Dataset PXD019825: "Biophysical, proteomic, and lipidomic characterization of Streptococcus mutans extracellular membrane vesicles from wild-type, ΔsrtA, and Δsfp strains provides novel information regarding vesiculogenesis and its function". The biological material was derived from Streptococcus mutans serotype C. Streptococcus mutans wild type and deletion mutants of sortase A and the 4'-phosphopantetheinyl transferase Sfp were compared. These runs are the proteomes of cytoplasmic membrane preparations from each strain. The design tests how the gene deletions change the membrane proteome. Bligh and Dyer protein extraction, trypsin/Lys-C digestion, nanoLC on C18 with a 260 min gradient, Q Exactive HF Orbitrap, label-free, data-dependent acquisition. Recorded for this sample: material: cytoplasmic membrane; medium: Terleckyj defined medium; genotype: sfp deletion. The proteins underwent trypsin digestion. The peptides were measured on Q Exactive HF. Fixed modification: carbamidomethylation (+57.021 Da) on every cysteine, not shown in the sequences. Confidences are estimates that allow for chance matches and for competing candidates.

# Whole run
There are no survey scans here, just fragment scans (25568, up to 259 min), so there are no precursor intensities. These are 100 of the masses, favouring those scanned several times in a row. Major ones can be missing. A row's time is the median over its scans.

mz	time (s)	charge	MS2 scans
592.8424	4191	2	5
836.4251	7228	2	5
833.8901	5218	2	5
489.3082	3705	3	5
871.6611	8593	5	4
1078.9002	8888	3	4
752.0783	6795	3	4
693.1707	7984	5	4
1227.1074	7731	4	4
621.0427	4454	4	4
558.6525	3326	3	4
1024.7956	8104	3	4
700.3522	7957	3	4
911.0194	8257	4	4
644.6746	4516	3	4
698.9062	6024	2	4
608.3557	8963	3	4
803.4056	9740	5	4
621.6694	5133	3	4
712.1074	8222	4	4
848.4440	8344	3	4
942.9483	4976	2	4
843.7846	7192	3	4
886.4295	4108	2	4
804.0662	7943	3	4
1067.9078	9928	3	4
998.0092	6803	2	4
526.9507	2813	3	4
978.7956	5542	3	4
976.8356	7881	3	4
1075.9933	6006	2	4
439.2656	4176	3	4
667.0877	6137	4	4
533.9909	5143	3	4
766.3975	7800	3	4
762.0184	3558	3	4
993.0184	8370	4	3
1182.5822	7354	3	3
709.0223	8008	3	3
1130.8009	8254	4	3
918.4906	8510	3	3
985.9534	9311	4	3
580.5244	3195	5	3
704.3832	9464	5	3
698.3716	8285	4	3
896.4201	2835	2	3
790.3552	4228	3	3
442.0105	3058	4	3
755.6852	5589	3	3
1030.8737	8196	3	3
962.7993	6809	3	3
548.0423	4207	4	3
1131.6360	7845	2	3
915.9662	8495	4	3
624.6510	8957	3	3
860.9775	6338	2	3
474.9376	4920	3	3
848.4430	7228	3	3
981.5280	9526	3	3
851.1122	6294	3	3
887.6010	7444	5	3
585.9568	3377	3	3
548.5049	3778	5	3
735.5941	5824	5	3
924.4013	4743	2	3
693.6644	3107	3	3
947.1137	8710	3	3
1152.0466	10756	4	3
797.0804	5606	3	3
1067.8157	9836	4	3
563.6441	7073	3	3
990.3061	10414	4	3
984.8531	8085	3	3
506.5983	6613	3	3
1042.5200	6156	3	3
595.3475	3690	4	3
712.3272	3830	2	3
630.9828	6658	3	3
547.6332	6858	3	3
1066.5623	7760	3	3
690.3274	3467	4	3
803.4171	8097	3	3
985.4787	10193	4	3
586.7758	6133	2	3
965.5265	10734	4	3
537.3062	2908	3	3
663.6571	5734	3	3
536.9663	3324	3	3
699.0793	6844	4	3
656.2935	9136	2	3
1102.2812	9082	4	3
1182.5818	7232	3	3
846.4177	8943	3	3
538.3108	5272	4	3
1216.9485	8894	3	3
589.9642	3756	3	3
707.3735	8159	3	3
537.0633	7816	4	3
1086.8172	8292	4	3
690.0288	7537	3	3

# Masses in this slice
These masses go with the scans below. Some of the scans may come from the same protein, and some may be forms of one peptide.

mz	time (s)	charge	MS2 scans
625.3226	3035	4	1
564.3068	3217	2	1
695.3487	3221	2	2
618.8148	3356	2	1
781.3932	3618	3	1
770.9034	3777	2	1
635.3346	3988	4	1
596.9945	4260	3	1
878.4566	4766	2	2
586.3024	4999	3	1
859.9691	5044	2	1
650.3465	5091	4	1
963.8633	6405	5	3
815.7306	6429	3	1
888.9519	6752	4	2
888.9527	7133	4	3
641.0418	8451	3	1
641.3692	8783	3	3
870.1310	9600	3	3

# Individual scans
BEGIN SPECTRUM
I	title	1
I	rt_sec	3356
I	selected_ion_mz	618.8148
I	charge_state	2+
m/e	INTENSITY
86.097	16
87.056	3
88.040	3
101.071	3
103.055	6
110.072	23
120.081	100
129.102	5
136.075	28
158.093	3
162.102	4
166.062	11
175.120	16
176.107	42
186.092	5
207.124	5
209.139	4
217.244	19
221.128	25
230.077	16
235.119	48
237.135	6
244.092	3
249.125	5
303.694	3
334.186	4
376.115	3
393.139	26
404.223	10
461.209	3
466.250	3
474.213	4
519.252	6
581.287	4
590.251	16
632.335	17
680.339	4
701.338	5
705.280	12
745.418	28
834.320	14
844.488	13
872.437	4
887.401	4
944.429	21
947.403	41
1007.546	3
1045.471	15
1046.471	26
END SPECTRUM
Call: NDYVLIDTAGR
Probability correct: 99%
Could also be: none in contention
Matched peaks:
m/z 86.097: immonium L/I
m/z 87.056: a1
m/z 88.040: immonium D
m/z 136.075: immonium Y
m/z 158.093: y1-NH3
m/z 175.120: y1
m/z 230.077: b2
m/z 376.115: b3-NH3
m/z 393.139: b3
m/z 404.223: y4
m/z 519.252: y5
m/z 632.335: y6
m/z 745.418: y7
m/z 844.488: y8
m/z 1007.546: y9
m/z 1045.471: b10-NH3

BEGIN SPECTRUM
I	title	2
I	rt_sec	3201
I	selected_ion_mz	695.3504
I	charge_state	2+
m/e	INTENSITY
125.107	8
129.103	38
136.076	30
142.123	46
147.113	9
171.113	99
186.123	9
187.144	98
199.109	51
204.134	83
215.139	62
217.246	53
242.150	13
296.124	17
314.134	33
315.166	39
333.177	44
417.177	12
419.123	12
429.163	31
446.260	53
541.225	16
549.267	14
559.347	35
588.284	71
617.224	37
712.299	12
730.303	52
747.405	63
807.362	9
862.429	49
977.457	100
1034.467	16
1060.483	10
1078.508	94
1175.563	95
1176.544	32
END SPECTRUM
Call: ITPTDDGMIIEGK
Probability correct: 99%
Could also be: none in contention
Matched peaks:
m/z 129.103: y1-H2O
m/z 147.113: y1
m/z 171.113: int. TP-CO
m/z 186.123: y2-H2O
m/z 187.144: a2
m/z 199.109: int. TP
m/z 204.134: y2
m/z 215.139: b2
m/z 296.124: int. PTD-H2O
m/z 314.134: int. PTD
m/z 315.166: y3-H2O
m/z 333.177: y3
m/z 417.177: int. DGMI
m/z 419.123: int. DDGM
m/z 429.163: int. PTDD
m/z 446.260: y4
m/z 559.347: y5
m/z 588.284: y11++
m/z 617.224: int. PTDDGM
m/z 747.405: y7
m/z 862.429: y8
m/z 977.457: y9
m/z 1078.508: y10
m/z 1175.563: y11

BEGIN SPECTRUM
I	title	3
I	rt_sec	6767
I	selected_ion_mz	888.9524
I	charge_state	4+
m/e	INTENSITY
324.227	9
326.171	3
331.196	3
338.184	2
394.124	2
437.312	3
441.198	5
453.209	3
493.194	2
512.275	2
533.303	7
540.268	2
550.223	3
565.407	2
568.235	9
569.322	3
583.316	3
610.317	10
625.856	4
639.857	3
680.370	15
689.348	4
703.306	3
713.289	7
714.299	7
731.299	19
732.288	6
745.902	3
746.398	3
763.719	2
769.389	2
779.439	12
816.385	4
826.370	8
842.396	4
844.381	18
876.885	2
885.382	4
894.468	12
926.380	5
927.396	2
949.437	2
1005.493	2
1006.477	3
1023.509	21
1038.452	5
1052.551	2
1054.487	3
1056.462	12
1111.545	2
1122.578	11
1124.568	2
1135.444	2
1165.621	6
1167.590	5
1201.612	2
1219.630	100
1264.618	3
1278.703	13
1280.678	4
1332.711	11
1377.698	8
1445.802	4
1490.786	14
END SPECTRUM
Call: not identified

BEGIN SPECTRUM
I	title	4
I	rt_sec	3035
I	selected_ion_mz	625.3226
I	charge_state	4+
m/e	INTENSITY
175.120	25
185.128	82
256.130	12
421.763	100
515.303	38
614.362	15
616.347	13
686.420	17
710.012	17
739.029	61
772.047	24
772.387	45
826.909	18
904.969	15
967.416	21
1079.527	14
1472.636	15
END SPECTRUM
Call: AIVSSMTPEERENPDLLTPSRR
Probability correct: 90%
Could also be: none in contention
Matched peaks:
m/z 175.120: y1
m/z 185.128: b2
m/z 421.763: y7++
m/z 515.303: y4
m/z 616.347: y5
m/z 710.012: y18+++
m/z 739.029: y19+++
m/z 772.047: y20+++
m/z 772.387: y20+++ isotope
m/z 904.969: y15++

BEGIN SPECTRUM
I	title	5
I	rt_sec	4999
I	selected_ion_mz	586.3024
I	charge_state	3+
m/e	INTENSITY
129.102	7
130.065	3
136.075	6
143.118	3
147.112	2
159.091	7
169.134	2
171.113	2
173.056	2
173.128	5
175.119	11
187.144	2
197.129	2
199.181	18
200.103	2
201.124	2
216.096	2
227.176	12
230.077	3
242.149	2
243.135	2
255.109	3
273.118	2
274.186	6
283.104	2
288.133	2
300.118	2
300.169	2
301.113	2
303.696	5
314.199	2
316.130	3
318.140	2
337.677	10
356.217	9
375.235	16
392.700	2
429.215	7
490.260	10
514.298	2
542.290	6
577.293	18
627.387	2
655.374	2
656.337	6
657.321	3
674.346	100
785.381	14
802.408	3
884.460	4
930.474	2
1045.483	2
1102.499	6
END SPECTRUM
Call: ILEWLGN(+0.98)GAQPSDTVR
Probability correct: 98%
Could also be: none in contention
Matched peaks:
m/z 143.118: int. LG-CO
m/z 159.091: immonium W
m/z 171.113: int. LG
m/z 173.056: int. GN(+0.98)
m/z 173.128: int. TV-CO
m/z 175.119: y1
m/z 199.181: a2
m/z 200.103: int. AQ
m/z 201.124: int. TV
m/z 227.176: b2
m/z 230.077: int. GN(+0.98)G
m/z 243.135: int. LE
m/z 274.186: y2
m/z 288.133: int. EW-CO
m/z 300.118: int. PSD
m/z 300.169: int. WL
m/z 301.113: int. GN(+0.98)GA
m/z 316.130: int. EW
m/z 337.677: y6++
m/z 356.217: b3
m/z 375.235: y3
m/z 392.700: y7-H2O++
m/z 429.215: int. LEW
m/z 490.260: y4
m/z 542.290: b4
m/z 577.293: y5
m/z 627.387: a5
m/z 655.374: b5
m/z 656.337: y6-H2O
m/z 657.321: y6-NH3
m/z 674.346: y6
m/z 785.381: y7-NH3
m/z 802.408: y7
m/z 884.460: b8
m/z 930.474: y9
m/z 1045.483: y10
m/z 1102.499: y11

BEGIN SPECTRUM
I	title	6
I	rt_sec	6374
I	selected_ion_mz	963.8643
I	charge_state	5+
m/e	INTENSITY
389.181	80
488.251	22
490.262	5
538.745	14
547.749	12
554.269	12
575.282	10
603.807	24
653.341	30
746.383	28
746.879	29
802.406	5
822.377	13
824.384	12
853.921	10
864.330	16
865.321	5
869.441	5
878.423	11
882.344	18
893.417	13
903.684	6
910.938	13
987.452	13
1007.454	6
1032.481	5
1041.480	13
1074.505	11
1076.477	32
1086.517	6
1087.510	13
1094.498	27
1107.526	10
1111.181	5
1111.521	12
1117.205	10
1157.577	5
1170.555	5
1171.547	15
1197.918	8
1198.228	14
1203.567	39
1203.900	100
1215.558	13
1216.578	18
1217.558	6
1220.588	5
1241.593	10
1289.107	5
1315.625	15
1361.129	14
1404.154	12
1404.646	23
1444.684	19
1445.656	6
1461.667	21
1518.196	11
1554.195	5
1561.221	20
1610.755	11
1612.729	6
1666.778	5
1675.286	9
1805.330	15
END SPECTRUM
Call: unknown

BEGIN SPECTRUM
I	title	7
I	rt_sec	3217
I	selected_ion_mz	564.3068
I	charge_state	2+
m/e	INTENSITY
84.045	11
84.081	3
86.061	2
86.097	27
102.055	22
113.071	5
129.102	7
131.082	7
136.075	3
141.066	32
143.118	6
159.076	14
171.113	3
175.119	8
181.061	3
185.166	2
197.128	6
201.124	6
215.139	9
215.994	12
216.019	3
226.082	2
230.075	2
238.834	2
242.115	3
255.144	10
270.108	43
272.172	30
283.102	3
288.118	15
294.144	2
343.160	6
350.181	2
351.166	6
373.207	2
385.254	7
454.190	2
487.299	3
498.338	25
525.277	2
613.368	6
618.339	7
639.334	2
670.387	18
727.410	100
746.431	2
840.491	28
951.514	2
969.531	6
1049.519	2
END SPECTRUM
Call: GTEIGGDIIPR
Probability correct: 99%
Could also be: none in contention
Matched peaks:
m/z 84.045: immonium E-H2O
m/z 86.097: immonium L/I
m/z 102.055: immonium E
m/z 131.082: a2
m/z 141.066: b2-H2O
m/z 143.118: int. IG-CO
m/z 159.076: b2
m/z 171.113: int. IG
m/z 175.119: y1
m/z 230.075: int. GGD
m/z 255.144: y2-NH3
m/z 270.108: b3-H2O
m/z 272.172: y2
m/z 288.118: b3
m/z 343.160: int. IGGD
m/z 385.254: y3
m/z 498.338: y4
m/z 613.368: y5
m/z 670.387: y6
m/z 727.410: y7
m/z 840.491: y8
m/z 951.514: y9-H2O
m/z 969.531: y9

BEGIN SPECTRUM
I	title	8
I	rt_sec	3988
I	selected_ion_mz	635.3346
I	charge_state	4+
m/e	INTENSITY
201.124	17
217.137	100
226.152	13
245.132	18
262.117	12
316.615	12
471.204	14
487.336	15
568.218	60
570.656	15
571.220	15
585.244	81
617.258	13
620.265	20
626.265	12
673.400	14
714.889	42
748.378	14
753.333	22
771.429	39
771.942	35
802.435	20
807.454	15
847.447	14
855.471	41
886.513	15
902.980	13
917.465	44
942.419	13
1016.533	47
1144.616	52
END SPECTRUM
Call: MIPGMANNPALANVKVDEGEIARK
Probability correct: 90%
Could also be: none in contention
Matched peaks:
m/z 217.137: a2
m/z 245.132: b2
m/z 487.336: y4
m/z 570.656: y16+++
m/z 585.244: int. PGMANN
m/z 673.400: y6
m/z 714.889: y13++
m/z 771.429: y14++
m/z 802.435: y7
m/z 855.471: y16++
m/z 917.465: y8
m/z 1016.533: y9
m/z 1144.616: y10

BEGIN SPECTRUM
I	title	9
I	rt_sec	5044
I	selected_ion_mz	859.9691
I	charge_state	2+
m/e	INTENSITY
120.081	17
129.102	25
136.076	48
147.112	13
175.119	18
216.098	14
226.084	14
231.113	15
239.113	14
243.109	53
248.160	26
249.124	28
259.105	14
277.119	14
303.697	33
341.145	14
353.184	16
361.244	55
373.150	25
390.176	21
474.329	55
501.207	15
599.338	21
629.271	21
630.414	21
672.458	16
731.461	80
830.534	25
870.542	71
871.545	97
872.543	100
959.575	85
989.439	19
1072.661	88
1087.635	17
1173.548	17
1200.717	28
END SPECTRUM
Call: EFNQQLEVTGVILTK
Probability correct: 99%
Could also be: none in contention
Matched peaks:
m/z 120.081: immonium F
m/z 129.102: y1-H2O
m/z 147.112: y1
m/z 243.109: int. NQ
m/z 248.160: y2
m/z 249.124: a2
m/z 259.105: b2-H2O
m/z 277.119: b2
m/z 361.244: y3
m/z 373.150: b3-H2O
m/z 390.176: int. FNQ
m/z 474.329: y4
m/z 501.207: b4-H2O
m/z 629.271: b5-H2O
m/z 630.414: y6
m/z 731.461: y7
m/z 830.534: y8
m/z 959.575: y9
m/z 1072.661: y10
m/z 1200.717: y11

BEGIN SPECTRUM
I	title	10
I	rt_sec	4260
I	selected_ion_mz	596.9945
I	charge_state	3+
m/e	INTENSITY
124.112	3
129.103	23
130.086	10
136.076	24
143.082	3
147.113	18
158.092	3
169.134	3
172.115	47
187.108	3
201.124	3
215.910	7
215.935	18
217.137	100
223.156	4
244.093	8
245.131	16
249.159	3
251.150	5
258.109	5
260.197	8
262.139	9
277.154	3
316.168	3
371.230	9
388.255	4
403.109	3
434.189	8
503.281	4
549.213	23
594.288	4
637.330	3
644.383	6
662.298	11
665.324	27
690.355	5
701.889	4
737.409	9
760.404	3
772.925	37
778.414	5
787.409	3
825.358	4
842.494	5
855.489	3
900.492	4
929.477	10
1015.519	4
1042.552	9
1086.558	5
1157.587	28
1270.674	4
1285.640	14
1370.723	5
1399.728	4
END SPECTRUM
Call: MIAADIYRPAAIDQLK
Probability correct: 99%
Could also be: none in contention
Matched peaks:
m/z 129.103: y1-H2O
m/z 130.086: y1-NH3
m/z 136.076: immonium Y
m/z 143.082: int. AA
m/z 147.113: y1
m/z 217.137: a2
m/z 244.093: int. DQ
m/z 245.131: b2
m/z 249.159: int. IY-CO
m/z 258.109: int. AAD
m/z 260.197: y2
m/z 277.154: int. IY
m/z 316.168: b3
m/z 371.230: y3-NH3
m/z 388.255: y3
m/z 503.281: y4
m/z 644.383: y11++
m/z 701.889: y12++
m/z 737.409: y13++
m/z 772.925: y14++
m/z 855.489: y8

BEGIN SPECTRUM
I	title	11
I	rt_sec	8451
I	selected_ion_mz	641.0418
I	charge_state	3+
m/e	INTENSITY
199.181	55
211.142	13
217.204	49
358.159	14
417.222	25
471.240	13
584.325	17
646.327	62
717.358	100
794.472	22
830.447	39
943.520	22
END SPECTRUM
Call: LIDELPIIALLATQANGR
Probability correct: 90%
Could also be: none in contention
Matched peaks:
m/z 199.181: a2
m/z 211.142: int. LP
m/z 358.159: int. IDE
m/z 417.222: y4
m/z 471.240: b4
m/z 584.325: b5
m/z 646.327: y6
m/z 717.358: y7
m/z 794.472: b7
m/z 830.447: y8
m/z 943.520: y9

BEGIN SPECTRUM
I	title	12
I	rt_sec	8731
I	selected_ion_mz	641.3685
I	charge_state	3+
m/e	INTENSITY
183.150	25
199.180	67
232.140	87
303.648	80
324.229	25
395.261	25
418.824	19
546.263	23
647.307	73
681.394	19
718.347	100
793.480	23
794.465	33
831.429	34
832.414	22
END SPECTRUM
Against scan 11, this peptide measures about 0.98 Da heavier. Shared peaks include that scan's b7. Moved by the same mass: scan 11's y6 to 647.307, y7 to 718.347, y8 to 831.429.
Call: LIDELPIIALLATQAN(+0.98)GR
Probability correct: 90%
Could also be: none in contention
Matched peaks:
m/z 199.180: a2
m/z 232.140: y2
m/z 324.229: int. LPI
m/z 546.263: y5
m/z 647.307: y6
m/z 718.347: y7
m/z 794.465: b7
m/z 831.429: y8

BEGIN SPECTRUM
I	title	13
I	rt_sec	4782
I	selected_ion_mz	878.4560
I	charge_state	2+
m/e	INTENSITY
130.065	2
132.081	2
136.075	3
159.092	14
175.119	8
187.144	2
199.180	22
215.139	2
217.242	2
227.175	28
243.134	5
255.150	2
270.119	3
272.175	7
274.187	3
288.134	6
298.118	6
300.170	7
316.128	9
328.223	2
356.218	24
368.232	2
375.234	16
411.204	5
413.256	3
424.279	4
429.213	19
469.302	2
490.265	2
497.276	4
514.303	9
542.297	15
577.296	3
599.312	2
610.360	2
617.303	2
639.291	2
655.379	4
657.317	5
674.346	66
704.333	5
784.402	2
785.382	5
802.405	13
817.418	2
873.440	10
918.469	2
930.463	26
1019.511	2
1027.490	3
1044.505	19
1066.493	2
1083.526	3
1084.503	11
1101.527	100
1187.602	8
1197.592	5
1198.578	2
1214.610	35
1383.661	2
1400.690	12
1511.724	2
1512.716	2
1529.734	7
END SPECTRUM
Compared with scan 5, this peptide measures about 0.99 Da lighter. The peaks in common include scan 5's y1, y2, y3, y4, y5, y6, y7 and y9. Moved by the same mass: scan 5's y10 to 1044.505, y11 to 1101.527.
Call: ILEWLGNGAQPSDTVR
Probability correct: 99%
Could also be: none in contention
Matched peaks:
m/z 159.092: immonium W
m/z 175.119: y1
m/z 199.180: a2
m/z 227.175: b2
m/z 243.134: int. LE
m/z 272.175: int. WL-CO
m/z 274.187: y2
m/z 288.134: int. EW-CO
m/z 298.118: int. EW-H2O
m/z 300.170: int. WL
m/z 316.128: int. EW
m/z 328.223: a3
m/z 356.218: b3
m/z 375.234: y3
m/z 411.204: int. LEW-H2O
m/z 429.213: int. LEW
m/z 490.265: y4
m/z 514.303: a4
m/z 542.297: b4
m/z 577.296: y5
m/z 655.379: b5
m/z 657.317: y6-NH3
m/z 674.346: y6
m/z 785.382: y7-NH3
m/z 802.405: y7
m/z 873.440: y8
m/z 930.463: y9
m/z 1044.505: y10
m/z 1083.526: y11-H2O
m/z 1084.503: y11-NH3
m/z 1101.527: y11
m/z 1197.592: y12-NH3
m/z 1214.610: y12
m/z 1383.661: y13-NH3
m/z 1400.690: y13
m/z 1511.724: y14-H2O
m/z 1512.716: y14-NH3
m/z 1529.734: y14
Looks chimeric with: TIKDVGLGYVTLGQPATTLSGGEAQR (3+), giving b2 215.139, y6 617.303, y7 704.333, y8 817.418, y9 918.469, y10 1019.511, y12 1187.602

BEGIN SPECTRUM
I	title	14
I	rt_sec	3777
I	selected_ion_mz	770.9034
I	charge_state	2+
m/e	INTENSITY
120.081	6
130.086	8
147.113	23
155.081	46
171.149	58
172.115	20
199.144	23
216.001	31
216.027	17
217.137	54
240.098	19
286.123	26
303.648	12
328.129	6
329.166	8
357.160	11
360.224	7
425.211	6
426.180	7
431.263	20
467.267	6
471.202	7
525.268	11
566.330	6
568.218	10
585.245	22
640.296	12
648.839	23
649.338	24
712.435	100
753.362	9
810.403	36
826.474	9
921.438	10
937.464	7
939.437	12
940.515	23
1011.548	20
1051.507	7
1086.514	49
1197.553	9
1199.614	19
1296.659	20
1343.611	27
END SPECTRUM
Call: MIPGMANNPALANVK
Probability correct: 99%
Could also be: none in contention
Matched peaks:
m/z 130.086: y1-NH3
m/z 147.113: y1
m/z 217.137: a2
m/z 286.123: int. PGM
m/z 357.160: int. PGMA
m/z 360.224: y3
m/z 431.263: y4
m/z 471.202: int. PGMAN
m/z 566.330: int. PALANV
m/z 585.245: int. PGMANN
m/z 648.839: y13++
m/z 649.338: y13++ isotope
m/z 712.435: y7
m/z 826.474: y8
m/z 940.515: y9
m/z 1011.548: y10
m/z 1199.614: y12
m/z 1296.659: y13

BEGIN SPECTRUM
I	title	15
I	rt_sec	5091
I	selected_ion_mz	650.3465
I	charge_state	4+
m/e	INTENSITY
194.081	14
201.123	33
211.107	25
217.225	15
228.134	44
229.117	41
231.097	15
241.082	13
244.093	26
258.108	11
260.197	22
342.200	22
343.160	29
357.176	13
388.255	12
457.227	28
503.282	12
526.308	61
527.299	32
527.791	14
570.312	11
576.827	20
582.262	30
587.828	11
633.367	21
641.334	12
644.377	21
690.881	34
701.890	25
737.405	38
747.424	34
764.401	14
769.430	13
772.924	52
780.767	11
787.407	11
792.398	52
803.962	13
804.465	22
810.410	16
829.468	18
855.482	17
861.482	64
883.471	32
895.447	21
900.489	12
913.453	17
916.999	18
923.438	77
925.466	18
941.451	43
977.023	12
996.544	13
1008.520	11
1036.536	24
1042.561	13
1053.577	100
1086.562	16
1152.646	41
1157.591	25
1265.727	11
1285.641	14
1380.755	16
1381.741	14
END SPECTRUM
Against scan 10, the neutral mass is about 809.40 Da heavier. The peaks in common include that scan's y2, y3, y4, y11++, y12++, y13++ and y14++.
Call: EENARPLMIAADIYRPAAIDQLK
Probability correct: 99%
Could also be: none in contention
Matched peaks:
m/z 231.097: a2
m/z 241.082: b2-H2O
m/z 258.108: int. AAD
m/z 260.197: y2
m/z 357.176: int. IDQ
m/z 388.255: y3
m/z 503.282: y4
m/z 526.308: int. PLMIA
m/z 582.262: b5-H2O
m/z 587.828: y10++
m/z 644.377: y11++
m/z 701.890: y12++
m/z 737.405: y13++
m/z 772.924: y14++
m/z 780.767: y21+++
m/z 792.398: b7-H2O
m/z 810.410: b7
m/z 829.468: y15++
m/z 913.453: a8
m/z 923.438: b8-H2O
m/z 941.451: b8
m/z 1036.536: b9-H2O

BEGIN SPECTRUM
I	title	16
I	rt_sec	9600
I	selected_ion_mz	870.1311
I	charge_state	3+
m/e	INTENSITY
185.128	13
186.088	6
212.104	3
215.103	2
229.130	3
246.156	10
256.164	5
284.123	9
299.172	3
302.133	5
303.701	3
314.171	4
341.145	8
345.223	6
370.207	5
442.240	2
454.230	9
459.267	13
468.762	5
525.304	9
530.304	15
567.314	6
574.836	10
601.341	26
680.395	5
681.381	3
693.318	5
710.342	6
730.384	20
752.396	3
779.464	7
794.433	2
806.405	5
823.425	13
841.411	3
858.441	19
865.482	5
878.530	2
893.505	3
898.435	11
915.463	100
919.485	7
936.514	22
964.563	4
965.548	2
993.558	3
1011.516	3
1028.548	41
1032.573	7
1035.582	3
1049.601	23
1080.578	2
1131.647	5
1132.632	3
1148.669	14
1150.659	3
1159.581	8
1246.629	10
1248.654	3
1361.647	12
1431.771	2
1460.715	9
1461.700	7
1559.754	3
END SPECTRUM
Call: ALANPNEILLVVDSMIGQEAANVAR
Probability correct: 99%
Could also be: none in contention
Matched peaks:
m/z 185.128: b2
m/z 186.088: int. AN
m/z 212.104: int. NP
m/z 215.103: int. VD
m/z 229.130: y2-NH3
m/z 246.156: y2
m/z 256.164: b3
m/z 284.123: int. VDS-H2O
m/z 299.172: int. LAN
m/z 302.133: int. VDS
m/z 314.171: int. VVD
m/z 341.145: int. PNE
m/z 345.223: y3
m/z 370.207: b4
m/z 442.240: y4-NH3
m/z 454.230: int. PNEI
m/z 459.267: y4
m/z 530.304: y5
m/z 567.314: int. PNEIL
m/z 601.341: y6
m/z 680.395: int. PNEILL
m/z 693.318: b7-NH3
m/z 710.342: b7
m/z 730.384: y7
m/z 806.405: b8-NH3
m/z 823.425: b8
m/z 841.411: y8-NH3
m/z 858.441: y8
m/z 898.435: y9-NH3
m/z 915.463: y9
m/z 919.485: b9-NH3
m/z 936.514: b9
m/z 1011.516: y10-NH3
m/z 1028.548: y10
m/z 1032.573: b10-NH3
m/z 1049.601: b10
m/z 1131.647: b11-NH3
m/z 1148.669: b11
m/z 1159.581: y11
m/z 1246.629: y12
m/z 1361.647: y13
m/z 1431.771: b14-H2O
m/z 1460.715: y14

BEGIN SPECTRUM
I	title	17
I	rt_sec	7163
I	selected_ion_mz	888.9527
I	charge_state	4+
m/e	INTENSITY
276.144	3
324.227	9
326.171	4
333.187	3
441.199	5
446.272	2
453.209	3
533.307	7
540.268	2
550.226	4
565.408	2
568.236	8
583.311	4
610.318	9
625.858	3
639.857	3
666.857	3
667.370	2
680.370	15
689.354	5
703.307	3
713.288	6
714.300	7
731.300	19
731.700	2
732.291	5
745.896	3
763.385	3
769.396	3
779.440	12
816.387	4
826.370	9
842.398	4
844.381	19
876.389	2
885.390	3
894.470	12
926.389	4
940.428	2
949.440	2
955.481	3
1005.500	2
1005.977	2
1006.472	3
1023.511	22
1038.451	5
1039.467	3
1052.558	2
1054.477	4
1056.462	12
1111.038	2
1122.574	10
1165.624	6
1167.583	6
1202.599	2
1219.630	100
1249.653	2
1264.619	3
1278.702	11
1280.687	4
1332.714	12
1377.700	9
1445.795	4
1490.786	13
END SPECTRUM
Call: QAETFVNETFPTAEKALTGAIDILIEALSDDTK picked at isotope +1
Probability correct: 15%
Could also be: QAETFVN(+0.98)ETFPTAEKALTGAIDILIEALSDDTK, 10%; none of these, 75%
Matched peaks, assuming the first:
m/z 666.857: y12++
m/z 894.470: y17++
m/z 1332.714: y12
m/z 1445.795: y13

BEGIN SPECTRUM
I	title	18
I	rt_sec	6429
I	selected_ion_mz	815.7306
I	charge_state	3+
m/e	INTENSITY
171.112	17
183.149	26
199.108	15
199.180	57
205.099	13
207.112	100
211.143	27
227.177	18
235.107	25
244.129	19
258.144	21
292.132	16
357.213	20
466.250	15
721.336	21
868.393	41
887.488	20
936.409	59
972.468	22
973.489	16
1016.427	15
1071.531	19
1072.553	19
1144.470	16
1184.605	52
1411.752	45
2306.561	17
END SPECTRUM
Call: LISGVLAGQDFTVEM(+15.99)FGDDSLSK
Probability correct: 60%
Could also be: none of these, 40%
Matched peaks:
m/z 199.180: a2
m/z 227.177: b2
m/z 244.129: int. SGV
m/z 258.144: int. ISG
m/z 357.213: int. ISGV
m/z 721.336: y7
m/z 868.393: y8
m/z 1144.470: y10

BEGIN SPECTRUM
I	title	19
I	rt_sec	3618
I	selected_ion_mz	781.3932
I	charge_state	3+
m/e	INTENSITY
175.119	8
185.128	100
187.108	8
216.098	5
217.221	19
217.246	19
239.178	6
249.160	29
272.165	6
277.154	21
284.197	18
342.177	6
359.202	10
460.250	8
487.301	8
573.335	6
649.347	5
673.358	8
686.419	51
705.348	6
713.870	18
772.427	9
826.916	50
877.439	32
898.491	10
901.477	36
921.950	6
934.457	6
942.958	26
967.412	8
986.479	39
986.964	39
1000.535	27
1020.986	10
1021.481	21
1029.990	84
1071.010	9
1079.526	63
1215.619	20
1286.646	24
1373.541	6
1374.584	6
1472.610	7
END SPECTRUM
Relative to scan 4, this peptide measures about 156.10 Da lighter. The peaks in common include that scan's b2 and y1. Moved by the same mass, divided by the ion's charge: scan 4's y4 to 359.202 (y3 here), y5 to 460.250 (y4 here), y15++ to 826.916 (y14++ here).
Call: AIVSSMTPEERENPDLLTPSR
Probability correct: 99%
Could also be: none in contention
Matched peaks:
m/z 175.119: y1
m/z 185.128: b2
m/z 187.108: int. VS
m/z 284.197: b3
m/z 342.177: y3-NH3
m/z 359.202: y3
m/z 460.250: y4
m/z 573.335: y5
m/z 649.347: y11++
m/z 686.419: y6
m/z 705.348: y12-NH3++
m/z 713.870: y12++
m/z 826.916: y14++
m/z 877.439: y15++
m/z 898.491: y8
m/z 942.958: y16++
m/z 986.479: y17++
m/z 1020.986: y18-H2O++
m/z 1021.481: y18-NH3++
m/z 1029.990: y18++
m/z 1071.010: y19-NH3++
m/z 1079.526: y19++
Looks chimeric with: YIASQVEVADAGALR (2+), giving b2 277.154, y5 487.301, y7 673.358, y8 772.427, y9 901.477, y10 1000.535

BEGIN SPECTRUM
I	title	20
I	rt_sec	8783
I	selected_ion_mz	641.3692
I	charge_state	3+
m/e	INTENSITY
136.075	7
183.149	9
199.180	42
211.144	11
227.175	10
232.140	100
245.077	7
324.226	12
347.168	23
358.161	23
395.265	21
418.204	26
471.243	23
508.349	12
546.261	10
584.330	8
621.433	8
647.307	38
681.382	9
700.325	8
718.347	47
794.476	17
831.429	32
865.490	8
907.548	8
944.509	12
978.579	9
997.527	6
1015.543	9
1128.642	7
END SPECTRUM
The same precursor as scan 12. Shared peaks include that scan's b7, y2, y5, y6, y7 and y8.
Call: LIDELPIIALLATQAN(+0.98)GR
Probability correct: 99%
Could also be: none in contention
Matched peaks:
m/z 183.149: int. LP-CO
m/z 199.180: a2
m/z 211.144: int. LP
m/z 227.175: b2
m/z 232.140: y2
m/z 245.077: int. DE
m/z 324.226: int. LPI
m/z 347.168: y3
m/z 358.161: int. IDE
m/z 395.265: int. PIIA
m/z 418.204: y4
m/z 471.243: b4
m/z 508.349: int. PIIAL
m/z 546.261: y5
m/z 584.330: b5
m/z 621.433: int. PIIALL
m/z 647.307: y6
m/z 681.382: b6
m/z 700.325: y7-H2O
m/z 718.347: y7
m/z 794.476: b7
m/z 831.429: y8
m/z 907.548: b8
m/z 944.509: y9
m/z 978.579: b9
m/z 997.527: y10-H2O
m/z 1015.543: y10
m/z 1128.642: y11

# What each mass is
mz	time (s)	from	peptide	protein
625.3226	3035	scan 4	AIVSSMTPEERENPDLLTPSRR	ffh
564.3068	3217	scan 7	GTEIGGDIIPR	aroA
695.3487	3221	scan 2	ITPTDDGMIIEGK	aroA
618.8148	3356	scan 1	NDYVLIDTAGR	ffh
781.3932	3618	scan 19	AIVSSMTPEERENPDLLTPSR	ffh
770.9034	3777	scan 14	MIPGMANNPALANVK	ffh
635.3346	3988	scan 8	MIPGMANNPALANVKVDEGEIARK	ffh
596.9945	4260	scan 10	MIAADIYRPAAIDQLK	ffh
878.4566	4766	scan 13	ILEWLGNGAQPSDTVR	rpsP
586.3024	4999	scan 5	ILEWLGN(+0.98)GAQPSDTVR	rpsP
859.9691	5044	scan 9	EFNQQLEVTGVILTK	ffh
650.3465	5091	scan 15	EENARPLMIAADIYRPAAIDQLK	ffh
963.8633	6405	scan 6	not assigned	-
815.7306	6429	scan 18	LISGVLAGQDFTVEM(+15.99)FGDDSLSK (uncertain)	aroA, if the peptide is right
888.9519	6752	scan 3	not assigned	-
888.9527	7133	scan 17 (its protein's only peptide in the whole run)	QAETFVNETFPTAEKALTGAIDILIEALSDDTK picked at isotope +1 (only a guess)	RNA-binding transcriptional accessory protein (A0AAX1K4J3), if the peptide is right (rests on one peptide)
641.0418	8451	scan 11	LIDELPIIALLATQANGR	aroA
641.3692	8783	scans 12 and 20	LIDELPIIALLATQAN(+0.98)GR	aroA
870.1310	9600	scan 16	ALANPNEILLVVDSMIGQEAANVAR	ffh

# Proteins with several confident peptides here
- Scans 1, 4, 8, 9, 10, 14, 15, 16 and 19: 9 peptides of Signal recognition particle protein (ffh, Q54431). These scans cover residues 128-150, 185-195, 211-250, 353-376 and 378-399 of its 516 residues.
- Scans 2, 7, 11, 12 and 20: 3 peptides of 3-phosphoshikimate 1-carboxyvinyltransferase (aroA, Q8DUV8). These scans cover residues 299-327 and 358-370 of its 427 residues. Scan 18 may belong here too.